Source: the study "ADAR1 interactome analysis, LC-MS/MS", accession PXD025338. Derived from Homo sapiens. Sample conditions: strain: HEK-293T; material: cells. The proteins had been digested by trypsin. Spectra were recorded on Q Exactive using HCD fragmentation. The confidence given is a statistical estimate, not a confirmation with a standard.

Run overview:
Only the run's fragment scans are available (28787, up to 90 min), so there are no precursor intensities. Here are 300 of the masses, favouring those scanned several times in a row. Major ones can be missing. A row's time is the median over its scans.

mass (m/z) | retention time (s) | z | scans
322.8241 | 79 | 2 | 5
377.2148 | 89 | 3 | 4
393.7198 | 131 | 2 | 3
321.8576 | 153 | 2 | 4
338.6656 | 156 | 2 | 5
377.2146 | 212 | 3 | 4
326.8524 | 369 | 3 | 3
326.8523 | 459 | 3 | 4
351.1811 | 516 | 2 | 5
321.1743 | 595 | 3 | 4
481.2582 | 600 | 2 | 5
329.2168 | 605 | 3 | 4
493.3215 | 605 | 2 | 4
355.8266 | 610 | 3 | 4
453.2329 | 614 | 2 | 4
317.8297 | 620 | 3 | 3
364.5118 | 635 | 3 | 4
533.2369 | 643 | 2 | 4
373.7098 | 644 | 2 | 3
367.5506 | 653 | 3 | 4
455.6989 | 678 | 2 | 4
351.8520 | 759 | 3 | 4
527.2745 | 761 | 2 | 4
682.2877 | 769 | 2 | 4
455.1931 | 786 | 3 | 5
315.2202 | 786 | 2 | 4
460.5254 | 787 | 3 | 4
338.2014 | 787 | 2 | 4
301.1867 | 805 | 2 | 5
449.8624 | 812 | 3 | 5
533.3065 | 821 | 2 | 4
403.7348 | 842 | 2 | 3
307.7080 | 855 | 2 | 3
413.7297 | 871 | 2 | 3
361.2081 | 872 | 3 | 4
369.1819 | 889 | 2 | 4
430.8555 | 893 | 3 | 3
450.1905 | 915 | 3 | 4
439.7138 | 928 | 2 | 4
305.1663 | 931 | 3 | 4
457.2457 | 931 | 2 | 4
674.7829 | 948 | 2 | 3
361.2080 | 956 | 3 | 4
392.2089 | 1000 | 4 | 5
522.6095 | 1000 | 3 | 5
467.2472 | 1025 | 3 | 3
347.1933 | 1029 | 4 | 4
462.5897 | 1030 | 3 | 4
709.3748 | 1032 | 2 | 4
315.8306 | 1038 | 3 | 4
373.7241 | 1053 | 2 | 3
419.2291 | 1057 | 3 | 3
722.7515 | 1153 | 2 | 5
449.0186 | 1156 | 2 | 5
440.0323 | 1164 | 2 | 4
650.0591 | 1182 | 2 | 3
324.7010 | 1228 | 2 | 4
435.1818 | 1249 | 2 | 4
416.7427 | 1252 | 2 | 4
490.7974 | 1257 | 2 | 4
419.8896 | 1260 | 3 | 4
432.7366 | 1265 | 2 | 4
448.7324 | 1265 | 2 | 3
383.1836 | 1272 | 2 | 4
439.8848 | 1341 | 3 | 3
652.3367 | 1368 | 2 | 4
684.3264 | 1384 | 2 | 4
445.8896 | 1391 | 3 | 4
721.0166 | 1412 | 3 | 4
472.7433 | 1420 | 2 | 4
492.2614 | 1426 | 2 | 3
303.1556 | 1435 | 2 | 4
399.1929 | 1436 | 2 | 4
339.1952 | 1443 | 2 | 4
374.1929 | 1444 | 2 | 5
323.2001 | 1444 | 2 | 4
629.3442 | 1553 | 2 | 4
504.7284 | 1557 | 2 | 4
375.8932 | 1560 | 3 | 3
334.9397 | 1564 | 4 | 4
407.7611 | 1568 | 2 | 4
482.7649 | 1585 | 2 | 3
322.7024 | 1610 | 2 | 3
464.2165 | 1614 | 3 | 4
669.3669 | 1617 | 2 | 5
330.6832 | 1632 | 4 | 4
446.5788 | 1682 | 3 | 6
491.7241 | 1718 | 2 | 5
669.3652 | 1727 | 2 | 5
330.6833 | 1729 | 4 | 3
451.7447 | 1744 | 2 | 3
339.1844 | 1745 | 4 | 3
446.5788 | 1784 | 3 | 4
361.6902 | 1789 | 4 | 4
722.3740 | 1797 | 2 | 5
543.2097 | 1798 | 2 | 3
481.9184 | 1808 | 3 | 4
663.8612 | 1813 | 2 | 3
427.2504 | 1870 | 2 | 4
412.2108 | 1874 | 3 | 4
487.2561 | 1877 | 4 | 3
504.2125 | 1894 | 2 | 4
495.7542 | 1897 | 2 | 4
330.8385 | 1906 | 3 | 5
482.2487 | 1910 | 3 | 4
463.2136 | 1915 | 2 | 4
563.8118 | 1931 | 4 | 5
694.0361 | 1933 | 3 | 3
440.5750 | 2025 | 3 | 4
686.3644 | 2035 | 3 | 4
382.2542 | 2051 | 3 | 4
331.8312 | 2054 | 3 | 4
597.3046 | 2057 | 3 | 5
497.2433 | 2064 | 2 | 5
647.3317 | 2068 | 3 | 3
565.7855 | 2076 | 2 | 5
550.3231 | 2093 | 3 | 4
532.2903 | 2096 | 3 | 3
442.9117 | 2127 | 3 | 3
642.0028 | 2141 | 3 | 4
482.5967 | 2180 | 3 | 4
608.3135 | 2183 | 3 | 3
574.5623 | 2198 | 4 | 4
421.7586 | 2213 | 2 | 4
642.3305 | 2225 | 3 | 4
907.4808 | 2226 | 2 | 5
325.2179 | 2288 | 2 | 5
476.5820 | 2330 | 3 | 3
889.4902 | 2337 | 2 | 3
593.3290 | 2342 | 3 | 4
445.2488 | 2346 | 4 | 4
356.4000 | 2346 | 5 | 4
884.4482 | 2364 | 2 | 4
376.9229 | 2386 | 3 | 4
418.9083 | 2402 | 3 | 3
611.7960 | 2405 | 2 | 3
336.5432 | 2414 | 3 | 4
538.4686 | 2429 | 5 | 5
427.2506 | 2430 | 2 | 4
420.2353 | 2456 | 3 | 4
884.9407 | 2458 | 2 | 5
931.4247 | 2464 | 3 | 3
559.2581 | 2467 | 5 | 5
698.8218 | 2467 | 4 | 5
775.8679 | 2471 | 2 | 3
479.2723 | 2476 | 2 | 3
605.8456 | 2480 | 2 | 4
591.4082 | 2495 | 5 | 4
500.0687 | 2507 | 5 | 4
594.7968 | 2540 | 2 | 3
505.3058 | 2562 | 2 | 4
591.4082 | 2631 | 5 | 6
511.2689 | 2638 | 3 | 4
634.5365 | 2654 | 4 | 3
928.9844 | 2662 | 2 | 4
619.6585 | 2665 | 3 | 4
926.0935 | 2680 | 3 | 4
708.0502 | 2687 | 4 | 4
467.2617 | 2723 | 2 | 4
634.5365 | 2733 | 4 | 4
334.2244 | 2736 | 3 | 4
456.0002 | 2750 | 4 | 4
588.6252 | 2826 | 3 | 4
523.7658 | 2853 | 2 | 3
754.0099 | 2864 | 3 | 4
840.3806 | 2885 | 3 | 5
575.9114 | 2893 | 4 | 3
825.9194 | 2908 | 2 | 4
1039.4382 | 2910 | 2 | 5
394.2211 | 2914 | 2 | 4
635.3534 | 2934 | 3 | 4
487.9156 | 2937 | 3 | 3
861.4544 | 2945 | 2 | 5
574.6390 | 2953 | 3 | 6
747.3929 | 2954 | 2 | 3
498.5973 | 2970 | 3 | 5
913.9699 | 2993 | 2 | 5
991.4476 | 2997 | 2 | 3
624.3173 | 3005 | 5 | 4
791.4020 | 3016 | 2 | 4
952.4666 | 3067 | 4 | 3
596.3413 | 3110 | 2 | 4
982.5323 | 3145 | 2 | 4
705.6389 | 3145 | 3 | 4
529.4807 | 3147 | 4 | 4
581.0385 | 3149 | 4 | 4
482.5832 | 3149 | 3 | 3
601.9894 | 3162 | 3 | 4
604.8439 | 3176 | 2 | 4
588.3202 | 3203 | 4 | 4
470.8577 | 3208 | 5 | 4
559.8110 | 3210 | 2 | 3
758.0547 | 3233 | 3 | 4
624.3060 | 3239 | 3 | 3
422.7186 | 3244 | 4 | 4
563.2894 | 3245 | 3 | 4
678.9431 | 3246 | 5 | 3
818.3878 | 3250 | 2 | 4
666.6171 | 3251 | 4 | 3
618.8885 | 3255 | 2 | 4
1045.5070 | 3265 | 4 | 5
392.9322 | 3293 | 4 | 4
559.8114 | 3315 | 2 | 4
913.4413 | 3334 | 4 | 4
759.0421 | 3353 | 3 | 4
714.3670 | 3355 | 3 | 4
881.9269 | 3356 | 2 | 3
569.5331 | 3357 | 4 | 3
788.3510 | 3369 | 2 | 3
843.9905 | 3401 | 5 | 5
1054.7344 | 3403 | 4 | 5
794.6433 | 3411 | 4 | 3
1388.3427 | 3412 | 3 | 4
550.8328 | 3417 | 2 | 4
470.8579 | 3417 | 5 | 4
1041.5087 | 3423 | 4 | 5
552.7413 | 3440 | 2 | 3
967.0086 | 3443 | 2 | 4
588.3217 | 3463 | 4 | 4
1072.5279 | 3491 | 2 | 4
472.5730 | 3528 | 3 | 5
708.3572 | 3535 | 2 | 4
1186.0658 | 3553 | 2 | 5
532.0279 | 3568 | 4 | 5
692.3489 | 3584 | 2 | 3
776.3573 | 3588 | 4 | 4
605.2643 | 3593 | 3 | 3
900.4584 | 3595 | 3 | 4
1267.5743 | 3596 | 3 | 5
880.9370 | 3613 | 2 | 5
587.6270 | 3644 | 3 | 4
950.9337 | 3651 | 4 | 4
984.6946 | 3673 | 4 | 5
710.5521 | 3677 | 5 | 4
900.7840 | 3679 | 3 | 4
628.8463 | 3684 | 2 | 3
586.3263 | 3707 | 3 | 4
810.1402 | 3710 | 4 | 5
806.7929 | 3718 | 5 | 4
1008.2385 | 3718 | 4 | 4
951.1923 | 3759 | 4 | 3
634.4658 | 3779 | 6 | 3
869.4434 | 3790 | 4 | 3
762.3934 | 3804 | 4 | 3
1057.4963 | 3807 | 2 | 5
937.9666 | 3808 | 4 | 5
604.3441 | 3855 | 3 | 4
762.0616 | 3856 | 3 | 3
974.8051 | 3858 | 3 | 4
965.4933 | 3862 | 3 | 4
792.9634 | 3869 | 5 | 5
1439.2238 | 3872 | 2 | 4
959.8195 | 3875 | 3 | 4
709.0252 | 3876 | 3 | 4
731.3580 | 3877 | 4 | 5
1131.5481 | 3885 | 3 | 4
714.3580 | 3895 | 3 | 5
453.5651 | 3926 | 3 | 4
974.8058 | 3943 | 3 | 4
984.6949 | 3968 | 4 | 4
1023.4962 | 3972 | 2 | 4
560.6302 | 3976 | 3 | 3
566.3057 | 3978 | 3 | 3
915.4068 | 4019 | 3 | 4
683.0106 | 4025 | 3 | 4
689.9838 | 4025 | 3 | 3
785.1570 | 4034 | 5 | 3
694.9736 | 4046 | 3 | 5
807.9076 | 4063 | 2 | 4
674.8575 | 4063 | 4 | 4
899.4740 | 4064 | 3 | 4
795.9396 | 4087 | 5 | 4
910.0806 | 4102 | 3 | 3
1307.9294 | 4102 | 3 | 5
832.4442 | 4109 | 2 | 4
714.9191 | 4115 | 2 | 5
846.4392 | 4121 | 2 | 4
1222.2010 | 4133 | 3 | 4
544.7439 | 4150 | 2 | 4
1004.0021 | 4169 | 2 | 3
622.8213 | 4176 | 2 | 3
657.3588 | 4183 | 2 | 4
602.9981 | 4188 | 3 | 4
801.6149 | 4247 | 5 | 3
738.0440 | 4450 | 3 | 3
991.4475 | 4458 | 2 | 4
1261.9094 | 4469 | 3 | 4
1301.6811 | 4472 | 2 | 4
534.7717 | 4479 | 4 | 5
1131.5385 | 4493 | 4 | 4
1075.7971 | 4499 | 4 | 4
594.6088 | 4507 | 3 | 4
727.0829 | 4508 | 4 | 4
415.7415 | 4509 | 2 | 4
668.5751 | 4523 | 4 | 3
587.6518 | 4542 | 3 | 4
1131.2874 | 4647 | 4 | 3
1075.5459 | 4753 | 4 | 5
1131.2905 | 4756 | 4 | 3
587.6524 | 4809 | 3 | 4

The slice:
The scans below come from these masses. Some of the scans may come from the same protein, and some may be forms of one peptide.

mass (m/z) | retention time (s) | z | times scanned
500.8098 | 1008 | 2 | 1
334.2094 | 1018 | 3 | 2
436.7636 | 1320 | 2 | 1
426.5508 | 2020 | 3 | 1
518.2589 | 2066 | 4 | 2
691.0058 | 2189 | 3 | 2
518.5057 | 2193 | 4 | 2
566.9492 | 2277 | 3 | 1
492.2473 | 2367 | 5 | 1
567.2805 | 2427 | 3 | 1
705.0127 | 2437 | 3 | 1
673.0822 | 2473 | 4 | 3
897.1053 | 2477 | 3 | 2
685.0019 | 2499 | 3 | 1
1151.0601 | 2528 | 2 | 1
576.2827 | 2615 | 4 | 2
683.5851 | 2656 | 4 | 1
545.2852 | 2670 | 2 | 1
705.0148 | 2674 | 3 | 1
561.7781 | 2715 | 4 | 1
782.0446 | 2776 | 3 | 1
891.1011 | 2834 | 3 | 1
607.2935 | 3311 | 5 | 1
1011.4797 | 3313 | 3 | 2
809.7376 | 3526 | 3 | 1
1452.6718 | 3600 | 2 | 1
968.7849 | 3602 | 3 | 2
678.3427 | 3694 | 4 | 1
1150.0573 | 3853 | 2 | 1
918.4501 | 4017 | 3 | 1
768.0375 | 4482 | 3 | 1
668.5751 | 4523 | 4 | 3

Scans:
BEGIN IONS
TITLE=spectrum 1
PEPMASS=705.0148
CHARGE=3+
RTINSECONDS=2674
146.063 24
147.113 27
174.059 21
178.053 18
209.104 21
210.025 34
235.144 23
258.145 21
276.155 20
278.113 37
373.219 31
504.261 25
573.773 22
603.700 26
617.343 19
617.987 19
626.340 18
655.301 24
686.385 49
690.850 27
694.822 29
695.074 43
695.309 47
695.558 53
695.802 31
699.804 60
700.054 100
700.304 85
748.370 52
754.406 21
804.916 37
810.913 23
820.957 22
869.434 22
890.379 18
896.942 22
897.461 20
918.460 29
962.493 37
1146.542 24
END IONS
Candidate: YNSQTAK(carb)DSIFEPAKGGEK
Chance of being right: 0.35
Other possibilities: n/a
Fragment annotation: 147.113: y1; 276.155: y2; 686.385: y7; 962.493: y9; 810.913: y15(2+); 918.460: y17(2+); 278.113: b2; 258.145: y2-H2O

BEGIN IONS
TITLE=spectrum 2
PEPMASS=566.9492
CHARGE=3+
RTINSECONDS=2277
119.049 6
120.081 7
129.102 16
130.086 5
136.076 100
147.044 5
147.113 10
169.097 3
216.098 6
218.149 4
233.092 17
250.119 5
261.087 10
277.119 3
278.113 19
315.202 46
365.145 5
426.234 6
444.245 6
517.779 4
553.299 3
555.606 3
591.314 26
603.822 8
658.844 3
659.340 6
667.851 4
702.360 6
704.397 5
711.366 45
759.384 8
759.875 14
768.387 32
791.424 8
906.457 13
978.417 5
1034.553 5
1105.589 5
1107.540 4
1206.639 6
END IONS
Candidate: YNSQTAKDSIFEPAK
Chance of being right: 0.99
Other possibilities: n/a
Fragment annotation: 147.113: y1; 218.149: y2; 315.202: y3; 444.245: y4; 591.314: y5; 704.397: y6; 791.424: y7; 906.457: y8; 1034.553: y9; 517.779: y9(2+); 1105.589: y10; 553.299: y10(2+); 1206.639: y11; 603.822: y11(2+); 667.851: y12(2+); 711.366: y13(2+); 768.387: y14(2+); 278.113: b2; 365.145: b3; 129.102: y1-H2O; 130.086: y1-NH3; 426.234: y4-H2O; 658.844: y12-H2O(2+); 659.340: y12-NH3(2+); 702.360: y13-H2O(2+); 759.384: y14-H2O(2+); 759.875: y14-NH3(2+); 261.087: b2-NH3; 978.417: b9-NH3; 250.119: a2; 169.097: internal PA; 216.098: internal SQ; 277.119: internal FE; 120.081: F immonium; 136.076: Y immonium

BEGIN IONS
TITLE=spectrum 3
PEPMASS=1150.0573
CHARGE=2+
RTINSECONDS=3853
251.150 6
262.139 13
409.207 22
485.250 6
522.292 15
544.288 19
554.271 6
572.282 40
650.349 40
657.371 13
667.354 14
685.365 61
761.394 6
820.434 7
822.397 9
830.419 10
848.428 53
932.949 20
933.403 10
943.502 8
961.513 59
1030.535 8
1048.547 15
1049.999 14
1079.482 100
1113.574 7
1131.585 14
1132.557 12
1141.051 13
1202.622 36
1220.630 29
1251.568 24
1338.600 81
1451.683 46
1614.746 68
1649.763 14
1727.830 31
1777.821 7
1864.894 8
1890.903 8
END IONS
Candidate: TVSFHLYISTAPC(cam)GDGALFDK
Chance of being right: 0.99
Other possibilities: n/a
Fragment annotation: 262.139: y2; 409.207: y3; 522.292: y4; 650.349: y6; 822.397: y8; 1079.482: y10; 1251.568: y12; 1338.600: y13; 1451.683: y14; 1614.746: y15; 1727.830: y16; 1864.894: y17; 932.949: y17(2+); 1049.999: y19(2+); 572.282: b5; 685.365: b6; 848.428: b7; 961.513: b8; 1048.547: b9; 1220.630: b11; 1649.763: b15; 1777.821: b17; 1890.903: b18; 554.271: b5-H2O; 667.354: b6-H2O; 830.419: b7-H2O; 943.502: b8-H2O; 1030.535: b9-H2O; 1131.585: b10-H2O; 1202.622: b11-H2O; 544.288: a5; 657.371: a6; 820.434: a7; 1141.051: precursor-H2O(2+); 251.150: internal HL; 485.250: internal SFHL

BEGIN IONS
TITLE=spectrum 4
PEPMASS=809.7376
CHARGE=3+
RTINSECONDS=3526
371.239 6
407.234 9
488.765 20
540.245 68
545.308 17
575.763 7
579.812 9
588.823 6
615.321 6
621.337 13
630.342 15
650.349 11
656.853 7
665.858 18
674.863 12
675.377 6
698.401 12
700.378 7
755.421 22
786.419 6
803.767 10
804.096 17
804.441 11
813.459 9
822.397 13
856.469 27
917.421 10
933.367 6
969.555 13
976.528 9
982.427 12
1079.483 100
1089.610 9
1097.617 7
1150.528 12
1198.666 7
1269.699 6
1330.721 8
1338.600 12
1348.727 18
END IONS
Compared with scan 3, the neutral mass is about 128.09 Da heavier. Recurring here: scan 3's y6, y8, y10 and y13. Moved by the same mass: that scan's b5 to 700.378 (b6 here), b6 to 813.459 (b7 here), b7 to 976.528 (b8 here), b8 to 1089.610 (b9 here), b11 to 1348.727 (b12 here).
Candidate: KTVSFHLYISTAPC(cam)GDGALFDK
Chance of being right: 0.90
Other possibilities: n/a
Fragment annotation: 650.349: y6; 822.397: y8; 982.427: y9; 1079.483: y10; 540.245: y10(2+); 1150.528: y11; 575.763: y11(2+); 1338.600: y13; 700.378: b6; 813.459: b7; 407.234: b7(2+); 976.528: b8; 488.765: b8(2+); 1089.610: b9; 545.308: b9(2+); 588.823: b10(2+); 1348.727: b12; 674.863: b12(2+); 579.812: b10-H2O(2+); 630.342: b11-H2O(2+); 1330.721: b12-H2O; 665.858: b12-H2O(2+)
Looks chimeric with: KGDSSAEELKLATQLTGPVMPVR/3 at m/z 809.77, with 371.239: y3; 698.401: y6; 755.421: y7; 856.469: y8; 917.421: b9; 969.555: y9; 1097.617: y10; 1198.666: y11; 1269.699: y12

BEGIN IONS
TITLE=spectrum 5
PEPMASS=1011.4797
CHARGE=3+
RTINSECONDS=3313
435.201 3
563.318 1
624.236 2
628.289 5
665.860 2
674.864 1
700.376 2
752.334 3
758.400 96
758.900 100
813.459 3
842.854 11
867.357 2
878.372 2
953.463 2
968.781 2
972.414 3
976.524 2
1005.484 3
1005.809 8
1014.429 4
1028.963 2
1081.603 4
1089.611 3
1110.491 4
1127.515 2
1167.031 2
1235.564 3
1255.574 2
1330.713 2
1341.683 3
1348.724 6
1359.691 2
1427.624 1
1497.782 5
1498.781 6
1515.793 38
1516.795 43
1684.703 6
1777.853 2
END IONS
Against scan 4, the neutral mass is about 605.23 Da heavier. Recurring here: that scan's b6, b7, b8, b9, b12 and b12(2+). Shifted by that mass, divided by the ion's charge: that scan's y6 to 1255.574 (y11 here), y8 to 1427.624 (y13 here), y10 to 1684.703 (y15 here), y10(2+) to 842.854 (y15(2+) here), y11(2+) to 878.372 (y16(2+) here).
Candidate: KTVSFHLYISTAPC(cam)GDGALFDKSC(cam)SDR
Chance of being right: 0.99
Other possibilities: n/a
Fragment annotation: 624.236: y5; 752.334: y6; 867.357: y7; 1014.429: y8; 1127.515: y9; 1255.574: y11; 628.289: y11(2+); 1427.624: y13; 1684.703: y15; 842.854: y15(2+); 878.372: y16(2+); 972.414: y18(2+); 1028.963: y19(2+); 1110.491: y20(2+); 1167.031: y21(2+); 1235.564: y22(2+); 968.781: y26(3+); 563.318: b5; 700.376: b6; 813.459: b7; 976.524: b8; 1089.611: b9; 1348.724: b12; 674.864: b12(2+); 1777.853: b16; 953.463: b18(2+); 1330.713: b12-H2O; 665.860: b12-H2O(2+); 1005.484: precursor-H2O(3+); 1005.809: precursor-NH3(3+)

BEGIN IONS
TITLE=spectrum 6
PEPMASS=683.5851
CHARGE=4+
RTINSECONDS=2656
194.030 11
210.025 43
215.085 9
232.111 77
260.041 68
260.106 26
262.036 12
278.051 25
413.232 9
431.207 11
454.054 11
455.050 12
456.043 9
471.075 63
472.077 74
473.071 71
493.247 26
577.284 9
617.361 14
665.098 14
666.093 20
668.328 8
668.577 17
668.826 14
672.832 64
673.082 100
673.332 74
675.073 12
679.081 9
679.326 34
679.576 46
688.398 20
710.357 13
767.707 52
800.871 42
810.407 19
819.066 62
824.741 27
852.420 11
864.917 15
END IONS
Candidate: C(cam)VK(carb)GDSLSLKGETVNDC(cam)HAEIISR
Chance of being right: 0.40
Other possibilities: n/a
Fragment annotation: 617.361: y5; 688.398: y6; 413.232: y7(2+); 493.247: y8(2+); 800.871: y14(2+); 864.917: y15(2+); 710.357: y19(3+); 767.707: y21(3+); 824.741: y22(3+); 260.106: b2; 431.207: b3; 232.111: a2; 679.081: precursor-H2O(4+); 679.326: precursor-NH3(4+); 679.576: precursor-NH3(4+) isotope

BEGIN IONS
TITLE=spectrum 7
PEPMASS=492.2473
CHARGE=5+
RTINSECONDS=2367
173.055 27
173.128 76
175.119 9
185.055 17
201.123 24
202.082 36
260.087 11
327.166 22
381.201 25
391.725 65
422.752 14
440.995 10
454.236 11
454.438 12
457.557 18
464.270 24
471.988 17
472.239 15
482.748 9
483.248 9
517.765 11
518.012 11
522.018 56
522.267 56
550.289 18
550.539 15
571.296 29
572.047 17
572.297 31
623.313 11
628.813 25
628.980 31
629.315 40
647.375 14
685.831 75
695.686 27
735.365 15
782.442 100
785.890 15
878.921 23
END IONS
Candidate: GDSLSLKGETVNDC(cam)HAEIISRR
Chance of being right: 0.99
Other possibilities: n/a
Fragment annotation: 175.119: y1; 422.752: y7(2+); 571.296: y9(2+); 381.201: y9(3+); 628.813: y10(2+); 685.831: y11(2+); 457.557: y11(3+); 735.365: y12(2+); 785.890: y13(2+); 878.921: y15(2+); 628.980: y16(3+); 695.686: y18(3+); 173.055: b2; 260.087: b3; 629.315: y16(3+) isotope

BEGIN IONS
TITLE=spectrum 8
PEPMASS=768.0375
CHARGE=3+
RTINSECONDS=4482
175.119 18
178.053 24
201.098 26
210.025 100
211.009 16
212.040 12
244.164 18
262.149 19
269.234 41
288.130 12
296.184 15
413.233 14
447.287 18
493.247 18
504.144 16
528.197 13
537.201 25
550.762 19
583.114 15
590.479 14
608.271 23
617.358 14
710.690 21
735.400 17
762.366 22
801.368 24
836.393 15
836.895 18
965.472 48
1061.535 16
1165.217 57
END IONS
Relative to scan 7, this peptide measures about 155.11 Da lighter. Recurring here: that scan's y1. Moved by the same mass, divided by the ion's charge: scan 7's y11(2+) to 608.271 (y10(2+) here), y15(2+) to 801.368 (y14(2+) here).
Candidate: GDSLSLKGETVN(deam)DC(cam)HAEIISR
Chance of being right: 0.90
Other possibilities: n/a
Fragment annotation: 175.119: y1; 262.149: y2; 617.358: y5; 413.233: y7(2+); 493.247: y8(2+); 550.762: y9(2+); 608.271: y10(2+); 801.368: y14(2+); 965.472: y17(2+); 710.690: y19(3+); 762.366: precursor-NH3(3+)

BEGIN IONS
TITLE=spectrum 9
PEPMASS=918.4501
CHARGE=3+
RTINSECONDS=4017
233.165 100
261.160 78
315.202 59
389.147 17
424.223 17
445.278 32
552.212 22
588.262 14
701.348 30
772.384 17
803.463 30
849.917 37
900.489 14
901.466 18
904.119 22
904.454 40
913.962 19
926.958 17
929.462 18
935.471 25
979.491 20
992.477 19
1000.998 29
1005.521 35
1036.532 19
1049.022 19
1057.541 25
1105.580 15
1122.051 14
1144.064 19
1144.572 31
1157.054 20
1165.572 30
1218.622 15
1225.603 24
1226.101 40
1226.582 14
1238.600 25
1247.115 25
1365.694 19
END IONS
Candidate: FLYSELMK(carb)YNSQTAKDSIFEPAK
Chance of being right: 0.40
Other possibilities: n/a
Fragment annotation: 315.202: y3; 1105.580: y10; 849.917: y15(2+); 935.471: y16(2+); 1000.998: y17(2+); 1057.541: y18(2+); 1122.051: y19(2+); 1165.572: y20(2+); 1247.115: y21(2+); 261.160: b2; 424.223: b3; 926.958: y16-NH3(2+); 992.477: y17-NH3(2+); 1049.022: y18-NH3(2+); 1157.054: y20-NH3(2+); 1238.600: y21-NH3(2+); 233.165: a2

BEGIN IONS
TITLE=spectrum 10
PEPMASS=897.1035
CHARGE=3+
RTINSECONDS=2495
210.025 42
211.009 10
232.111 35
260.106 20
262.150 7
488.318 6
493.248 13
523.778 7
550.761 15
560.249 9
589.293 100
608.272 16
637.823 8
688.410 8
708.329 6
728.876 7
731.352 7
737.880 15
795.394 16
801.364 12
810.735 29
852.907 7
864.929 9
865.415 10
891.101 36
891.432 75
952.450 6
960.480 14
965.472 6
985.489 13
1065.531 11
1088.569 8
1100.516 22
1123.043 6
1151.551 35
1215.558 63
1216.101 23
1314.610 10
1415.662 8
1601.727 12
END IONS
Compared with scan 8, the neutral mass is about 387.20 Da heavier. The peaks in common include scan 8's y2, y8(2+), y9(2+), y10(2+), y14(2+) and y17(2+).
Candidate: C(cam)VKGDSLSLKGETVN(deam)DC(cam)HAEIISR
Chance of being right: 0.99
Other possibilities: n/a
Fragment annotation: 262.150: y2; 488.318: y4; 985.489: y8; 493.248: y8(2+); 1100.516: y9; 550.761: y9(2+); 608.272: y10(2+); 1314.610: y11; 1415.662: y12; 708.329: y12(2+); 1601.727: y14; 801.364: y14(2+); 865.415: y15(2+); 965.472: y17(2+); 1065.531: y19(2+); 1123.043: y20(2+); 1151.551: y21(2+); 810.735: y22(3+); 260.106: b2; 560.249: b5; 960.480: b9; 1088.569: b10; 637.823: b12(2+); 737.880: b14(2+); 795.394: b15(2+); 852.907: b16(2+); 728.876: b14-H2O(2+); 232.111: a2; 891.101: precursor-H2O(3+); 891.432: precursor-NH3(3+)

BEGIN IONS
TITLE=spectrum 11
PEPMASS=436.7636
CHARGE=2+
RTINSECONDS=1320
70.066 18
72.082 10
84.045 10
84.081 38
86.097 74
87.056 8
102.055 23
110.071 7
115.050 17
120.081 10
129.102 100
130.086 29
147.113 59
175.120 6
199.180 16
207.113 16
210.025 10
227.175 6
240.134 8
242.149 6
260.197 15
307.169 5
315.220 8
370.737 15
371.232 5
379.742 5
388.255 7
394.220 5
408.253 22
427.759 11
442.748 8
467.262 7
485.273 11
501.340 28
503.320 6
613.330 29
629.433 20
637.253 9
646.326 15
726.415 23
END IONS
Candidate: GGEKLQIK
Chance of being right: 0.99
Other possibilities: n/a
Fragment annotation: 147.113: y1; 260.197: y2; 388.255: y3; 501.340: y4; 629.433: y5; 315.220: y5(2+); 379.742: y6(2+); 408.253: y7(2+); 115.050: b2; 485.273: b5; 613.330: b6; 307.169: b6(2+); 726.415: b7; 129.102: y1-H2O; 130.086: y1-NH3; 371.232: y3-NH3; 370.737: y6-H2O(2+); 467.262: b5-H2O; 87.056: a2; 427.759: precursor-H2O(2+); 242.149: internal LQ; 84.045: E-H2O immonium; 84.081: K-NH3 immonium; 86.097: L/I immonium; 102.055: E immonium

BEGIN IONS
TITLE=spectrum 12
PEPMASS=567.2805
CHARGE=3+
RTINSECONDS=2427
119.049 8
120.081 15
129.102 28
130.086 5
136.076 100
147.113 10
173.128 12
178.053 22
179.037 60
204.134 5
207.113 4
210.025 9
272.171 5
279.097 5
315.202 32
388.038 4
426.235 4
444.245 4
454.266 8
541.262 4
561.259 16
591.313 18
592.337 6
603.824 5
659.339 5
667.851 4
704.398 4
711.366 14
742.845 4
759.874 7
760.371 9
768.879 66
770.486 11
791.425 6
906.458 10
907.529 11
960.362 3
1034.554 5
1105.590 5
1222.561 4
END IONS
Relative to scan 2, this peptide measures about 0.99 Da heavier. Shared peaks include that scan's y6, y7, y8, y9, y10, y11(2+), y12(2+) and y13(2+). Shifted by that mass, divided by the ion's charge: that scan's y14(2+) to 768.879.
Candidate: YN(deam)SQTAKDSIFEPAK
Chance of being right: 0.99
Other possibilities: n/a
Fragment annotation: 147.113: y1; 315.202: y3; 444.245: y4; 591.313: y5; 704.398: y6; 791.425: y7; 906.458: y8; 1034.554: y9; 1105.590: y10; 603.824: y11(2+); 667.851: y12(2+); 711.366: y13(2+); 768.879: y14(2+); 279.097: b2; 129.102: y1-H2O; 130.086: y1-NH3; 426.235: y4-H2O; 659.339: y12-NH3(2+); 759.874: y14-H2O(2+); 760.371: y14-NH3(2+); 120.081: F immonium; 136.076: Y immonium

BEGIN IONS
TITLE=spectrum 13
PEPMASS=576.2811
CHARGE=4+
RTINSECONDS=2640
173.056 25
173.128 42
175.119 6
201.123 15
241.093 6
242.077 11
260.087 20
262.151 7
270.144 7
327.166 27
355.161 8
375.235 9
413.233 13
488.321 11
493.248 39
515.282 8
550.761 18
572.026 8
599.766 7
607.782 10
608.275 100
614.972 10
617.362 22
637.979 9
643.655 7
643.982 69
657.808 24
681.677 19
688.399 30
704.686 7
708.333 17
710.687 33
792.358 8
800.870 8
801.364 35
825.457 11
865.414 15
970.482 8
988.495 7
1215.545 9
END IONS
The same neutral mass as scan 8, at another charge, but 31 min earlier. The peaks in common include that scan's y2, y5, y7(2+), y8(2+), y9(2+), y10(2+), y14(2+) and y19(3+).
Candidate: GDSLSLKGETVN(deam)DC(cam)HAEIISR
Chance of being right: 0.99
Other possibilities: n/a
Fragment annotation: 175.119: y1; 262.151: y2; 375.235: y3; 488.321: y4; 617.362: y5; 688.399: y6; 825.457: y7; 413.233: y7(2+); 493.248: y8(2+); 550.761: y9(2+); 1215.545: y10; 608.275: y10(2+); 657.808: y11(2+); 708.333: y12(2+); 801.364: y14(2+); 865.414: y15(2+); 614.972: y16(3+); 643.982: y17(3+); 681.677: y18(3+); 710.687: y19(3+); 173.056: b2; 260.087: b3; 988.495: b10; 599.766: y10-NH3(2+); 792.358: y14-H2O(2+); 242.077: b3-H2O; 355.161: b4-H2O; 970.482: b10-H2O; 572.026: precursor-NH3(4+); 173.128: internal SL-CO; 201.123: internal SL

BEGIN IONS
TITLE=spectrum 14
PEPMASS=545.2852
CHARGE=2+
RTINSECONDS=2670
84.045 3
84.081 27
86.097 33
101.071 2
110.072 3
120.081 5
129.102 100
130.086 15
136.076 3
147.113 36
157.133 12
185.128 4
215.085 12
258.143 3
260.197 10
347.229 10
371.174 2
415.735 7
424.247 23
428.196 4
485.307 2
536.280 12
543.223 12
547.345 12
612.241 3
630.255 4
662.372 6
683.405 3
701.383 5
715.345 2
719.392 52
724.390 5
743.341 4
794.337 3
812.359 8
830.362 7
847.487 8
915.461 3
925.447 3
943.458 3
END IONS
Candidate: C(pyrocam)VKGDSLSLK
Chance of being right: 0.75
Other possibilities: n/a
Fragment annotation: 147.113: y1; 260.197: y2; 347.229: y3; 547.345: y5; 662.372: y6; 719.392: y7; 847.487: y8; 424.247: y8(2+); 371.174: b3; 428.196: b4; 543.223: b5; 630.255: b6; 743.341: b7; 830.362: b8; 943.458: b9; 129.102: y1-H2O; 130.086: y1-NH3; 701.383: y7-H2O; 415.735: y8-NH3(2+); 612.241: b6-H2O; 812.359: b8-H2O; 925.447: b9-H2O; 215.085: a2; 715.345: a7; 915.461: a9; 536.280: precursor-H2O(2+); 84.081: K-NH3 immonium; 86.097: L/I immonium

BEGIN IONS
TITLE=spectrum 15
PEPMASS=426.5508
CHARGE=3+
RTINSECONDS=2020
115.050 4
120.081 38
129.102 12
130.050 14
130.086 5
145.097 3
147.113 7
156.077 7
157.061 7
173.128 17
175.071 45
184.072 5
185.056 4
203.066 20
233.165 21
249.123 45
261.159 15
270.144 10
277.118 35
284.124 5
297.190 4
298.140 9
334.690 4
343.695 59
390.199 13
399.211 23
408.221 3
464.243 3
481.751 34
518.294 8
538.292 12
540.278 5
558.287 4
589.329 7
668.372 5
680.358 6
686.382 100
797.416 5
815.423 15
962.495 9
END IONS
Candidate: DSIFEPAKGGEK
Chance of being right: 0.99
Other possibilities: n/a
Fragment annotation: 147.113: y1; 390.199: y4; 518.294: y5; 589.329: y6; 686.382: y7; 343.695: y7(2+); 815.423: y8; 408.221: y8(2+); 962.495: y9; 481.751: y9(2+); 538.292: y10(2+); 203.066: b2; 129.102: y1-H2O; 130.086: y1-NH3; 668.372: y7-H2O; 334.690: y7-H2O(2+); 797.416: y8-H2O; 399.211: y8-H2O(2+); 185.056: b2-H2O; 298.140: b3-H2O; 175.071: a2; 115.050: internal GG; 233.165: internal IF-CO; 249.123: internal FE-CO; 261.159: internal IF; 277.118: internal FE; 297.190: internal PAK; 540.278: internal PAKGGE; 120.081: F immonium

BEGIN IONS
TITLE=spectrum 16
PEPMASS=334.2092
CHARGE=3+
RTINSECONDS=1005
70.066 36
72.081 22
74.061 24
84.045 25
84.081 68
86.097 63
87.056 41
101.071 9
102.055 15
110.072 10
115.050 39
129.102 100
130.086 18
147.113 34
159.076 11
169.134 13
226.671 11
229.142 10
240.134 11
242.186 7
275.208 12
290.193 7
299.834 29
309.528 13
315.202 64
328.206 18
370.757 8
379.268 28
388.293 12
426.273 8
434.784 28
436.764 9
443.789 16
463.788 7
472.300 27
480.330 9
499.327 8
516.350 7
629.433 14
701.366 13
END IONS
Relative to scan 11, this peptide measures about 128.09 Da heavier. Shared peaks include scan 11's b2 and y1. Shifted by that mass, divided by the ion's charge: scan 11's y2 to 388.293 (y3 here), y3 to 516.350 (y4 here), y4 to 629.433 (y5 here), y5(2+) to 379.268 (y6(2+) here), y6(2+) to 443.789 (y7(2+) here).
Candidate: GGEKLQIKK
Chance of being right: 0.99
Other possibilities: n/a
Fragment annotation: 147.113: y1; 74.061: y1(2+); 275.208: y2; 388.293: y3; 516.350: y4; 629.433: y5; 379.268: y6(2+); 443.789: y7(2+); 472.300: y8(2+); 315.202: y8(3+); 115.050: b2; 129.102: y1-H2O; 130.086: y1-NH3; 499.327: y4-NH3; 370.757: y6-NH3(2+); 434.784: y7-H2O(2+); 463.788: y8-NH3(2+); 87.056: a2; 328.206: precursor-H2O(3+); 242.186: internal KL; 84.045: E-H2O immonium; 84.081: K-NH3 immonium; 86.097: L/I immonium; 101.071: Q immonium; 102.055: E immonium

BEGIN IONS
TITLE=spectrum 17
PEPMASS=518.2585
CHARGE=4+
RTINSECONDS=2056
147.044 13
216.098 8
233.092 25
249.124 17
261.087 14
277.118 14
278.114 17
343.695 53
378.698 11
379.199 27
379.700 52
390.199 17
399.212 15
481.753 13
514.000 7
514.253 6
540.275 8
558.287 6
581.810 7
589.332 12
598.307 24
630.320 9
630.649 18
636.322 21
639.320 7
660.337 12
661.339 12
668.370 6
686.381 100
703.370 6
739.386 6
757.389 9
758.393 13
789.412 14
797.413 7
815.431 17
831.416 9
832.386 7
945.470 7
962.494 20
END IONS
Compared with scan 2, the neutral mass is about 371.18 Da heavier. The peaks in common include scan 2's b2. Shifted by that mass, divided by the ion's charge: that scan's y2 to 589.332 (y6 here), y3 to 686.381 (y7 here), y4 to 815.431 (y8 here), y5 to 962.494 (y9 here), y9(2+) to 703.370 (y13(2+) here).
Candidate: YNSQTAKDSIFEPAKGGEK
Chance of being right: 0.99
Other possibilities: n/a
Fragment annotation: 390.199: y4; 589.332: y6; 686.381: y7; 343.695: y7(2+); 815.431: y8; 962.494: y9; 481.753: y9(2+); 581.810: y11(2+); 639.320: y12(2+); 703.370: y13(2+); 789.412: y15(2+); 598.307: y17(3+); 636.322: y18(3+); 278.114: b2; 668.370: y7-H2O; 797.413: y8-H2O; 399.212: y8-H2O(2+); 945.470: y9-NH3; 630.320: y12-H2O(2+); 261.087: b2-NH3; 514.000: precursor-NH3(4+); 216.098: internal SQ; 249.124: internal FE-CO; 277.118: internal FE; 540.275: internal PAKGGE; 514.253: precursor-NH3(4+) isotope

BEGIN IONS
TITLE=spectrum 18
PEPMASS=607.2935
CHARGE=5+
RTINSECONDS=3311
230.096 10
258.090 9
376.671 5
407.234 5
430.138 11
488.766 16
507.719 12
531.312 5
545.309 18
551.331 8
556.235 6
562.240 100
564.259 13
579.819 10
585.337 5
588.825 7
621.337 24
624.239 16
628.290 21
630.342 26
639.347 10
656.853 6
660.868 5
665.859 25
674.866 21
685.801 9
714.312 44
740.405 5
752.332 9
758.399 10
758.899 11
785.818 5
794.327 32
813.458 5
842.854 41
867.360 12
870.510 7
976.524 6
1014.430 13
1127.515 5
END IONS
Same neutral mass as scan 5, in a different charge state and at about the same time. The peaks in common include that scan's b12(2+), y5, y6, y7, y8, y9, y11(2+) and y15(2+).
Candidate: KTVSFHLYISTAPC(cam)GDGALFDKSC(cam)SDR
Chance of being right: 0.99
Other possibilities: n/a
Fragment annotation: 624.239: y5; 752.332: y6; 376.671: y6(2+); 867.360: y7; 1014.430: y8; 507.719: y8(2+); 1127.515: y9; 564.259: y9(2+); 628.290: y11(2+); 685.801: y12(2+); 714.312: y13(2+); 794.327: y14(2+); 842.854: y15(2+); 562.240: y15(3+); 813.458: b7; 407.234: b7(2+); 976.524: b8; 488.766: b8(2+); 545.309: b9(2+); 588.825: b10(2+); 639.347: b11(2+); 674.866: b12(2+); 785.818: y14-NH3(2+); 579.819: b10-H2O(2+); 630.342: b11-H2O(2+); 665.859: b12-H2O(2+); 230.096: internal PC(cam)-CO; 258.090: internal PC(cam); 430.138: internal PC(cam)GD

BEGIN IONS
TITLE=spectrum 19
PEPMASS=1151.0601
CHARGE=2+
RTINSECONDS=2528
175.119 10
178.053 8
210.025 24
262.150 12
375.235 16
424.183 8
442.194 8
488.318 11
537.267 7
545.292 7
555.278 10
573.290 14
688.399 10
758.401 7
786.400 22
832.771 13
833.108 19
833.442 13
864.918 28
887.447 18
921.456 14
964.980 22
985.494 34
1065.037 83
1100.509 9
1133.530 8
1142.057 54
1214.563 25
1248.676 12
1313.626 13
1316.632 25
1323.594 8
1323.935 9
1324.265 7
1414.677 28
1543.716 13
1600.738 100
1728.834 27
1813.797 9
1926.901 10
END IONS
Relative to scan 8, the neutral mass is about 0.99 Da lighter. Recurring here: that scan's y1 and y2. Shifted by that mass, divided by the ion's charge: that scan's y17(2+) to 964.980.
Candidate: GDSLSLKGETVNDC(cam)HAEIISR
Chance of being right: 0.99
Other possibilities: n/a
Fragment annotation: 175.119: y1; 262.150: y2; 375.235: y3; 488.318: y4; 688.399: y6; 985.494: y8; 1100.509: y9; 1214.563: y10; 1313.626: y11; 1414.677: y12; 1543.716: y13; 1600.738: y14; 1728.834: y15; 864.918: y15(2+); 921.456: y16(2+); 964.980: y17(2+); 1065.037: y19(2+); 573.290: b6; 758.401: b8; 887.447: b9; 1316.632: b13; 1813.797: b17; 1926.901: b18; 442.194: b5-H2O; 555.278: b6-H2O; 545.292: a6; 1142.057: precursor-H2O(2+)

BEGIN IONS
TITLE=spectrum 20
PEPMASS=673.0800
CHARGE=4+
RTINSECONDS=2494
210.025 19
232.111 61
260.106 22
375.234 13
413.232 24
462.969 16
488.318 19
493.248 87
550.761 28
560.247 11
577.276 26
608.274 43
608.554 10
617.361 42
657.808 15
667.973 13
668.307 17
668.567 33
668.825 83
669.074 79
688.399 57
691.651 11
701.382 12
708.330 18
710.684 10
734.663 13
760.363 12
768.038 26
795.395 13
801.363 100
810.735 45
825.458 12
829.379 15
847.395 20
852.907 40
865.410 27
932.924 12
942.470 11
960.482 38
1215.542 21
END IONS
Same neutral mass as scan 10, in a different charge state and at about the same time. Shared peaks include that scan's y4, y8(2+), y9(2+), y10(2+), y12(2+), y14(2+), y15(2+) and y22(3+).
Candidate: C(cam)VKGDSLSLKGETVN(deam)DC(cam)HAEIISR
Chance of being right: 0.99
Other possibilities: n/a
Fragment annotation: 375.234: y3; 488.318: y4; 617.361: y5; 688.399: y6; 825.458: y7; 413.232: y7(2+); 493.248: y8(2+); 550.761: y9(2+); 1215.542: y10; 608.274: y10(2+); 657.808: y11(2+); 708.330: y12(2+); 801.363: y14(2+); 865.410: y15(2+); 577.276: y15(3+); 710.684: y19(3+); 768.038: y21(3+); 810.735: y22(3+); 260.106: b2; 560.247: b5; 760.363: b7; 847.395: b8; 960.482: b9; 795.395: b15(2+); 852.907: b16(2+); 932.924: b17(2+); 667.973: b18(3+); 691.651: b19(3+); 734.663: b20(3+); 829.379: b8-H2O; 942.470: b9-H2O; 232.111: a2; 668.825: precursor-NH3(4+); 668.307: b18(3+) isotope; 669.074: precursor-NH3(4+) isotope

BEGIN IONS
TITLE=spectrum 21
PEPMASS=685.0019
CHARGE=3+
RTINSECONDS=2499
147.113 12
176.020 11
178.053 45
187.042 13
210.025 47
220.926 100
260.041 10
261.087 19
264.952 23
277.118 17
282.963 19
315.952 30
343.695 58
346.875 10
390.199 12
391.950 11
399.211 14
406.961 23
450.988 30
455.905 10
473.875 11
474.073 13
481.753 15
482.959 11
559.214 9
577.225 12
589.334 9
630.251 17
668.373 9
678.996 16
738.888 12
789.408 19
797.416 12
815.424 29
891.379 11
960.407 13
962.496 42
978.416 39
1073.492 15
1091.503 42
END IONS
Against scan 17, this peptide measures about 17.02 Da lighter. The peaks in common include that scan's y4, y6, y7(2+), y8, y9, y9(2+) and y15(2+). Moved by the same mass: scan 17's b2 to 261.087.
Candidate: YN(-nh3)SQTAKDSIFEPAKGGEK
Chance of being right: 0.65
Other possibilities: YNSQ(-nh3)TAKDSIFEPAKGGEK [0.10]
Fragment annotation under the best match: 147.113: y1; 390.199: y4; 589.334: y6; 343.695: y7(2+); 815.424: y8; 962.496: y9; 481.753: y9(2+); 738.888: y14(2+); 789.408: y15(2+); 261.087: b2; 577.225: b5; 891.379: b8; 978.416: b9; 1091.503: b10; 668.373: y7-H2O; 797.416: y8-H2O; 399.211: y8-H2O(2+); 559.214: b5-H2O; 630.251: b6-H2O; 960.407: b9-H2O; 1073.492: b10-H2O; 678.996: precursor-H2O(3+); 277.118: internal FE

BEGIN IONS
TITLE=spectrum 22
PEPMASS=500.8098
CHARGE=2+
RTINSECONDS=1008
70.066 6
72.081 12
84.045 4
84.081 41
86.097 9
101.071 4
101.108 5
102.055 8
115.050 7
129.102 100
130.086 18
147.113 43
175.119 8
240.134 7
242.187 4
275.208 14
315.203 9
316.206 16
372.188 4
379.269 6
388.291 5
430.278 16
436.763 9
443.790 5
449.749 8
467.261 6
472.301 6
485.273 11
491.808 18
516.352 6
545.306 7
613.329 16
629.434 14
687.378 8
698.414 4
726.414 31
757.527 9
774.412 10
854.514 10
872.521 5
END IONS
Same neutral mass as scan 16, in a different charge state and at about the same time. The peaks in common include scan 16's y1, y2, y3, y4, y5, y6(2+), y7(2+) and y8(2+).
Candidate: GGEKLQIKK
Chance of being right: 0.99
Other possibilities: n/a
Fragment annotation: 147.113: y1; 275.208: y2; 388.291: y3; 516.352: y4; 629.434: y5; 757.527: y6; 379.269: y6(2+); 443.790: y7(2+); 472.301: y8(2+); 115.050: b2; 372.188: b4; 485.273: b5; 613.329: b6; 726.414: b7; 854.514: b8; 129.102: y1-H2O; 130.086: y1-NH3; 467.261: b5-H2O; 491.808: precursor-H2O(2+); 242.187: internal KL; 84.045: E-H2O immonium; 84.081: K-NH3 immonium; 86.097: L/I immonium; 101.071: Q immonium; 101.108: K immonium; 102.055: E immonium

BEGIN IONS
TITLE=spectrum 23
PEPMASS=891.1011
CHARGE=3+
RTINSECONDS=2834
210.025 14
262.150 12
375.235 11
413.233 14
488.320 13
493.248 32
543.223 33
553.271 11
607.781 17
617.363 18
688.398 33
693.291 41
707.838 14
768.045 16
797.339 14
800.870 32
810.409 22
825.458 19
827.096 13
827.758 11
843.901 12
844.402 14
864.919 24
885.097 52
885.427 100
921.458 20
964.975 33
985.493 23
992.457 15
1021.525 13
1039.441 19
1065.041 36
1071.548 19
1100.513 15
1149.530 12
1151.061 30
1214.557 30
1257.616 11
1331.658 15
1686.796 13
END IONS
Relative to scan 10, the neutral mass is about 18.01 Da lighter. Shared peaks include scan 10's y2, y4, y8, y8(2+) and y9. Moved by the same mass, divided by the ion's charge: that scan's b16(2+) to 843.901.
Candidate: C(pyrocam)VKGDSLSLKGETVNDC(cam)HAEIISR
Chance of being right: 0.70
Other possibilities: n/a
Fragment annotation: 262.150: y2; 375.235: y3; 488.320: y4; 617.363: y5; 688.398: y6; 825.458: y7; 413.233: y7(2+); 985.493: y8; 493.248: y8(2+); 1100.513: y9; 1214.557: y10; 607.781: y10(2+); 707.838: y12(2+); 800.870: y14(2+); 864.919: y15(2+); 921.458: y16(2+); 964.975: y17(2+); 1021.525: y18(2+); 1065.041: y19(2+); 1151.061: y21(2+); 810.409: y22(3+); 543.223: b5; 1071.548: b10; 1257.616: b12; 1686.796: b16; 843.901: b16(2+); 992.457: b18(2+); 885.097: precursor-H2O(3+); 885.427: precursor-NH3(3+); 844.402: b16(2+) isotope

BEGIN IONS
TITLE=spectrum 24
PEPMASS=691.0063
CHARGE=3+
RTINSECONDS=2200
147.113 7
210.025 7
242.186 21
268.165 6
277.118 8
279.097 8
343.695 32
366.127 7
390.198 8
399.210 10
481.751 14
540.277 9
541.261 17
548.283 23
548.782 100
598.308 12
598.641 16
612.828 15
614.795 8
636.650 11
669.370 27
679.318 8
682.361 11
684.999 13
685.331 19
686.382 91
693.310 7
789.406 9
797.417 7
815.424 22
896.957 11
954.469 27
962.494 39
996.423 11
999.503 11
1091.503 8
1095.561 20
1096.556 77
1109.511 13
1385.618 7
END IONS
Relative to scan 17, the neutral mass is about 0.99 Da heavier. The peaks in common include scan 17's y4, y7, y7(2+), y8, y9, y9(2+), y15(2+) and y17(3+). Shifted by that mass, divided by the ion's charge: that scan's y18(3+) to 636.650.
Candidate: YN(deam)SQTAKDSIFEPAKGGEK
Chance of being right: 0.99
Other possibilities: n/a
Fragment annotation: 147.113: y1; 390.198: y4; 686.382: y7; 343.695: y7(2+); 815.424: y8; 962.494: y9; 481.751: y9(2+); 789.406: y15(2+); 896.957: y17(2+); 598.308: y17(3+); 954.469: y18(2+); 636.650: y18(3+); 279.097: b2; 366.127: b3; 996.423: b9; 1109.511: b10; 1385.618: b12; 693.310: b12(2+); 797.417: y8-H2O; 399.210: y8-H2O(2+); 1091.503: b10-H2O; 684.999: precursor-H2O(3+); 685.331: precursor-NH3(3+); 277.118: internal FE; 540.277: internal PAKGGE; 598.641: y17(3+) isotope

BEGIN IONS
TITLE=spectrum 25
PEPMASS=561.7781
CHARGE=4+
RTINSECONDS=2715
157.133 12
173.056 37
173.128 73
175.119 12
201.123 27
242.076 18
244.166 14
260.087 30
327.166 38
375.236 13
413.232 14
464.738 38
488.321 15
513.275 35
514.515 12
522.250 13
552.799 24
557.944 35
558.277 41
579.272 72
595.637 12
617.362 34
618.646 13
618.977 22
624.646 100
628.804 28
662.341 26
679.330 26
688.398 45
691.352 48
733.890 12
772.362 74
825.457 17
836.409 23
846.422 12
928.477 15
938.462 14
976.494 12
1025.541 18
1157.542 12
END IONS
Relative to scan 19, this peptide measures about 57.02 Da lighter. Recurring here: scan 19's y1, y3, y4 and y6. Shifted by that mass, divided by the ion's charge: that scan's y10 to 1157.542, y15(2+) to 836.409.
Candidate: GDSLSLKGETVNDCHAEIISR
Chance of being right: 0.99
Other possibilities: n/a
Fragment annotation: 175.119: y1; 375.236: y3; 488.321: y4; 617.362: y5; 688.398: y6; 825.457: y7; 413.232: y7(2+); 464.738: y8(2+); 522.250: y9(2+); 1157.542: y10; 579.272: y10(2+); 628.804: y11(2+); 679.330: y12(2+); 772.362: y14(2+); 836.409: y15(2+); 557.944: y15(3+); 595.637: y16(3+); 624.646: y17(3+); 662.341: y18(3+); 691.352: y19(3+); 173.056: b2; 260.087: b3; 242.076: b3-H2O; 173.128: internal SL-CO; 201.123: internal SL; 558.277: y15(3+) isotope

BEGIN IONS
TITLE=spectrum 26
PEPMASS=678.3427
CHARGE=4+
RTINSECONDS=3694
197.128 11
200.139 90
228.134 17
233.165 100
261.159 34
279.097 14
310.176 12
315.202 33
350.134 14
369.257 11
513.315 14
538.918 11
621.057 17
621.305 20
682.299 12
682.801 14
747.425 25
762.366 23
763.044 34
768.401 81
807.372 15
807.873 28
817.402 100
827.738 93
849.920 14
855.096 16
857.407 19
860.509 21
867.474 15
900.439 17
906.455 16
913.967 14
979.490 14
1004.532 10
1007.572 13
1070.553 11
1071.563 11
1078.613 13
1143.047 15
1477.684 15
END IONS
Candidate: FLYSELMKYNSQTAKDSIFEPAK
Chance of being right: 0.90
Other possibilities: n/a
Fragment annotation: 315.202: y3; 906.455: y8; 849.920: y15(2+); 913.967: y16(2+); 979.490: y17(2+); 763.044: y20(3+); 817.402: y21(3+); 855.096: y22(3+); 261.159: b2; 200.139: y2-H2O; 233.165: a2

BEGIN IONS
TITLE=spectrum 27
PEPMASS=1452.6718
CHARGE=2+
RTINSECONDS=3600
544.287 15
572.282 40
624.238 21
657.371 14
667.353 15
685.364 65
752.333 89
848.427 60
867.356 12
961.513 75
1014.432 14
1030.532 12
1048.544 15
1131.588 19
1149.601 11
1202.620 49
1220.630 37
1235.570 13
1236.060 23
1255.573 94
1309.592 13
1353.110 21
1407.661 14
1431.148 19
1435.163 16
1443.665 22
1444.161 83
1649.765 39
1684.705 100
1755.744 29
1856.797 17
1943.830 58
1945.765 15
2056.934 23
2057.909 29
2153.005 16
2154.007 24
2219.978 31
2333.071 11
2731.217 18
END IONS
Compared with scan 5, the neutral mass is about 128.09 Da lighter. Recurring here: that scan's y5, y6, y7, y8, y11, y15 and y22(2+). Shifted by that mass: that scan's b6 to 572.282 (b5 here), b7 to 685.364 (b6 here), b8 to 848.427 (b7 here), b9 to 961.513 (b8 here), b12 to 1220.630 (b11 here).
Candidate: TVSFHLYISTAPC(cam)GDGALFDKSC(cam)SDR
Chance of being right: 0.99
Other possibilities: n/a
Fragment annotation: 624.238: y5; 752.333: y6; 867.356: y7; 1014.432: y8; 1255.573: y11; 1684.705: y15; 1755.744: y16; 1856.797: y17; 1943.830: y18; 2056.934: y19; 2219.978: y20; 2333.071: y21; 1235.570: y22(2+); 572.282: b5; 685.364: b6; 848.427: b7; 961.513: b8; 1048.544: b9; 1149.601: b10; 1220.630: b11; 1649.765: b15; 2153.005: b20; 667.353: b6-H2O; 1030.532: b9-H2O; 1131.588: b10-H2O; 1202.620: b11-H2O; 544.287: a5; 657.371: a6; 1443.665: precursor-H2O(2+); 1444.161: precursor-NH3(2+); 2154.007: b20 isotope

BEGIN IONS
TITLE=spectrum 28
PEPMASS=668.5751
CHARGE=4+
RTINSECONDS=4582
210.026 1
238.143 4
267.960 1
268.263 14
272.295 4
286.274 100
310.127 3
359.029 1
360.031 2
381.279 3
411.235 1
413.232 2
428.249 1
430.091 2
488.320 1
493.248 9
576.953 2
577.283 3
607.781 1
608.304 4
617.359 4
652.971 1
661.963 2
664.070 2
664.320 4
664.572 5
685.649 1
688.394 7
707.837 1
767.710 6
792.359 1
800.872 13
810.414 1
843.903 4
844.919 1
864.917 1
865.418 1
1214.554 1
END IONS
Candidate: C(pyrocam)VKGDSLSLKGETVNDC(cam)HAEIISR
Chance of being right: 0.35
Other possibilities: n/a
Fragment annotation: 488.320: y4; 617.359: y5; 688.394: y6; 413.232: y7(2+); 493.248: y8(2+); 1214.554: y10; 607.781: y10(2+); 707.837: y12(2+); 800.872: y14(2+); 864.917: y15(2+); 576.953: y15(3+); 767.710: y21(3+); 810.414: y22(3+); 843.903: b16(2+); 661.963: b18(3+); 685.649: b19(3+); 792.359: y14-NH3(2+); 664.070: precursor-H2O(4+); 664.320: precursor-NH3(4+); 428.249: internal LKGE; 577.283: y15(3+) isotope; 664.572: precursor-NH3(4+) isotope; 865.418: y15(2+) isotope

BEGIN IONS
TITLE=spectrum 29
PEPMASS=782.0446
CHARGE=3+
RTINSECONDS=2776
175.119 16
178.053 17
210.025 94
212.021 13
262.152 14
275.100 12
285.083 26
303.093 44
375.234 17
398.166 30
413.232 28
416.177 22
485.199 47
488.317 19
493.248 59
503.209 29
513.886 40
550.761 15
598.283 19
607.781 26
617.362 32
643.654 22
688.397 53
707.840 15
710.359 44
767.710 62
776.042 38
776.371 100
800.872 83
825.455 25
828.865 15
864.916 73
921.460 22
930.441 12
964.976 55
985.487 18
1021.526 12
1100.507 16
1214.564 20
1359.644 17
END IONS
Compared with scan 19, the neutral mass is about 43.01 Da heavier. The peaks in common include scan 19's y4, y6, y8, y9, y10, y15(2+), y16(2+) and y17(2+). Moved by the same mass: scan 19's b13 to 1359.644.
Candidate: (carb)-GDSLSLKGETVNDC(cam)HAEIISR
Chance of being right: 0.85
Other possibilities: n/a
Fragment annotation: 175.119: y1; 262.152: y2; 375.234: y3; 488.317: y4; 617.362: y5; 688.397: y6; 825.455: y7; 413.232: y7(2+); 985.487: y8; 493.248: y8(2+); 1100.507: y9; 550.761: y9(2+); 1214.564: y10; 607.781: y10(2+); 707.840: y12(2+); 800.872: y14(2+); 864.916: y15(2+); 921.460: y16(2+); 964.976: y17(2+); 1021.526: y18(2+); 710.359: y19(3+); 303.093: b3; 416.177: b4; 503.209: b5; 1359.644: b13; 828.865: b15(2+); 285.083: b3-H2O; 398.166: b4-H2O; 485.199: b5-H2O; 598.283: b6-H2O; 275.100: a3; 776.042: precursor-H2O(3+); 776.371: precursor-NH3(3+)

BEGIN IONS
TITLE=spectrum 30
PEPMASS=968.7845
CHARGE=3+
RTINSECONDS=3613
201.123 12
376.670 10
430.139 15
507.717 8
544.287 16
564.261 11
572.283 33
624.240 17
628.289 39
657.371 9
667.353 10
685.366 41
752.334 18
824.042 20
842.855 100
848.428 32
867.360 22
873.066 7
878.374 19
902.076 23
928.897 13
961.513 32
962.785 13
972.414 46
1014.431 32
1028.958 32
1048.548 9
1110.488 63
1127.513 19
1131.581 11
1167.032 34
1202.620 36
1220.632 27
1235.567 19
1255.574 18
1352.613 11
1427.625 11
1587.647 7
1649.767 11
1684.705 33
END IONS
The same neutral mass as scan 27, at another charge and at about the same time. Recurring here: that scan's b15, y5, y6, y7, y8, y11, y15 and y22(2+).
Candidate: TVSFHLYISTAPC(cam)GDGALFDKSC(cam)SDR
Chance of being right: 0.99
Other possibilities: n/a
Fragment annotation: 624.240: y5; 752.334: y6; 376.670: y6(2+); 867.360: y7; 1014.431: y8; 507.717: y8(2+); 1127.513: y9; 564.261: y9(2+); 1255.574: y11; 628.289: y11(2+); 1427.625: y13; 1587.647: y14; 1684.705: y15; 842.855: y15(2+); 878.374: y16(2+); 928.897: y17(2+); 972.414: y18(2+); 1028.958: y19(2+); 1110.488: y20(2+); 1167.032: y21(2+); 1235.567: y22(2+); 873.066: y23(3+); 1352.613: y24(2+); 902.076: y24(3+); 201.123: b2; 572.283: b5; 685.366: b6; 848.428: b7; 961.513: b8; 1048.548: b9; 1220.632: b11; 1649.767: b15; 667.353: b6-H2O; 1131.581: b10-H2O; 1202.620: b11-H2O; 544.287: a5; 657.371: a6; 962.785: precursor-H2O(3+); 430.139: internal PC(cam)GD

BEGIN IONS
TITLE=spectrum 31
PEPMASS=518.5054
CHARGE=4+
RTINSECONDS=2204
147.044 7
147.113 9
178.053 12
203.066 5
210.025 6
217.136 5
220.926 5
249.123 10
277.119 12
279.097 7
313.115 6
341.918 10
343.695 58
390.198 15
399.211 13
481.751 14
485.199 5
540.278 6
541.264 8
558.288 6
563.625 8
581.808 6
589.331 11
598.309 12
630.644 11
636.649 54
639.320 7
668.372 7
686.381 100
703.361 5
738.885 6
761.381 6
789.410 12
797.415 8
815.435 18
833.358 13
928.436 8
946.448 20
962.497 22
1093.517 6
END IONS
Same neutral mass as scan 24, in a different charge state and at about the same time. The peaks in common include that scan's y4, y7, y7(2+), y9, y9(2+), y15(2+), y17(3+) and y18(3+).
Candidate: YN(deam)SQTAKDSIFEPAKGGEK
Chance of being right: 0.98
Other possibilities: n/a
Fragment annotation: 147.113: y1; 390.198: y4; 589.331: y6; 686.381: y7; 343.695: y7(2+); 962.497: y9; 481.751: y9(2+); 581.808: y11(2+); 639.320: y12(2+); 703.361: y13(2+); 738.885: y14(2+); 789.410: y15(2+); 598.309: y17(3+); 636.649: y18(3+); 279.097: b2; 668.372: y7-H2O; 797.415: y8-H2O; 399.211: y8-H2O(2+); 203.066: internal N(deam)S; 249.123: internal FE-CO; 277.119: internal FE; 540.278: internal PAKGGE

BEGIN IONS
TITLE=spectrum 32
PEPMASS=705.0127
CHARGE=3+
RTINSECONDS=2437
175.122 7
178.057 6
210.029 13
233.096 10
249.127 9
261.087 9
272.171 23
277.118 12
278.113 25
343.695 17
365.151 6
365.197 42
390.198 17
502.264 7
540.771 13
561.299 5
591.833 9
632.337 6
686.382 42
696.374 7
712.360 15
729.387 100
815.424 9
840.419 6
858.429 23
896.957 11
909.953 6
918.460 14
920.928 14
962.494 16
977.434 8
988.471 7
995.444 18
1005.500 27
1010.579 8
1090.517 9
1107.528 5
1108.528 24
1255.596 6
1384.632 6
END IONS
Relative to scan 17, this peptide measures about 43.01 Da heavier. Recurring here: that scan's b2 and y4. Moved by the same mass, divided by the ion's charge: that scan's y6 to 632.337, y7 to 729.387, y7(2+) to 365.197, y8 to 858.429, y9 to 1005.500.
Candidate: YNSQTAKDSIFEPAK(carb)GGEK
Chance of being right: 0.90
Other possibilities: n/a
Fragment annotation: 390.198: y4; 561.299: y5; 632.337: y6; 729.387: y7; 365.197: y7(2+); 858.429: y8; 1005.500: y9; 918.460: y17(2+); 278.113: b2; 995.444: b9; 1108.528: b10; 1255.596: b11; 1384.632: b12; 712.360: y7-NH3; 840.419: y8-H2O; 988.471: y9-NH3; 909.953: y17-NH3(2+); 261.087: b2-NH3; 977.434: b9-H2O; 1090.517: b10-H2O; 277.118: internal FE

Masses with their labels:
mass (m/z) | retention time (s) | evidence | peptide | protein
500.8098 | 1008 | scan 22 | GGEKLQIKK | ADAR
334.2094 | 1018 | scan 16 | GGEKLQIKK | ADAR
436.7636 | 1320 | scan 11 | GGEKLQIK | ADAR
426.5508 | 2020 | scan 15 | DSIFEPAKGGEK | ADAR
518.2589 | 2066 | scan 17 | YNSQTAKDSIFEPAKGGEK | ADAR
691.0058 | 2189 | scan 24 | YN(deam)SQTAKDSIFEPAKGGEK | ADAR
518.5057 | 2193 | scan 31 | YN(deam)SQTAKDSIFEPAKGGEK | ADAR
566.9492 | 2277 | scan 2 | YNSQTAKDSIFEPAK | ADAR
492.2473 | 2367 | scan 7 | GDSLSLKGETVNDC(cam)HAEIISRR | ADAR
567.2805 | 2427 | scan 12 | YN(deam)SQTAKDSIFEPAK | ADAR
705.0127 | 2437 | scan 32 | YNSQTAKDSIFEPAK(carb)GGEK | ADAR
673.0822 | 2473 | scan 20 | C(cam)VKGDSLSLKGETVN(deam)DC(cam)HAEIISR | ADAR
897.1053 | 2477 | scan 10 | C(cam)VKGDSLSLKGETVN(deam)DC(cam)HAEIISR | ADAR
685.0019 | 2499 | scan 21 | YN(-nh3)SQTAKDSIFEPAKGGEK (uncertain) | ADAR, if the peptide is right
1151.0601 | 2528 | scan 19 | GDSLSLKGETVNDC(cam)HAEIISR | ADAR
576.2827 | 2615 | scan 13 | GDSLSLKGETVN(deam)DC(cam)HAEIISR | ADAR
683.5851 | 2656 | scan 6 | C(cam)VK(carb)GDSLSLKGETVNDC(cam)HAEIISR (only a guess) | ADAR, if the peptide is right
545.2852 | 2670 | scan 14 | C(pyrocam)VKGDSLSLK (uncertain) | ADAR, if the peptide is right
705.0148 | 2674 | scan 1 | YNSQTAK(carb)DSIFEPAKGGEK (only a guess) | ADAR, if the peptide is right
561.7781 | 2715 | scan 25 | GDSLSLKGETVNDCHAEIISR | ADAR
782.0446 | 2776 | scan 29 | (carb)-GDSLSLKGETVNDC(cam)HAEIISR | ADAR
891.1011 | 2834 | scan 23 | C(pyrocam)VKGDSLSLKGETVNDC(cam)HAEIISR (uncertain) | ADAR, if the peptide is right
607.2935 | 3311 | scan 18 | KTVSFHLYISTAPC(cam)GDGALFDKSC(cam)SDR | ADAR
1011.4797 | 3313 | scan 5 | KTVSFHLYISTAPC(cam)GDGALFDKSC(cam)SDR | ADAR
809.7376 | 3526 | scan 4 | KTVSFHLYISTAPC(cam)GDGALFDK | ADAR
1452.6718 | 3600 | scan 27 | TVSFHLYISTAPC(cam)GDGALFDKSC(cam)SDR | ADAR
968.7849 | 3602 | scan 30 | TVSFHLYISTAPC(cam)GDGALFDKSC(cam)SDR | ADAR
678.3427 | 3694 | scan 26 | FLYSELMKYNSQTAKDSIFEPAK | ADAR
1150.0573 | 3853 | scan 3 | TVSFHLYISTAPC(cam)GDGALFDK | ADAR
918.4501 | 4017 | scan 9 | FLYSELMK(carb)YNSQTAKDSIFEPAK (only a guess) | ADAR, if the peptide is right
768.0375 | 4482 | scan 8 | GDSLSLKGETVN(deam)DC(cam)HAEIISR | ADAR
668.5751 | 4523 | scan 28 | C(pyrocam)VKGDSLSLKGETVNDC(cam)HAEIISR (only a guess) | ADAR, if the peptide is right

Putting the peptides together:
- Scans 2, 3, 4, 5, 7, 8, 10, 11, 12, 13, 15, 16, 17, 18, 19, 20, 22, 24, 25, 26, 27, 29, 30, 31 and 32: 13 peptides of Double-stranded RNA-specific adenosine deaminase (ADAR, P55265). These scans cover residues 893-917 and 922-979 of its 1226 residues. Scans 1, 6, 9, 14, 21, 23 and 28 may belong here too.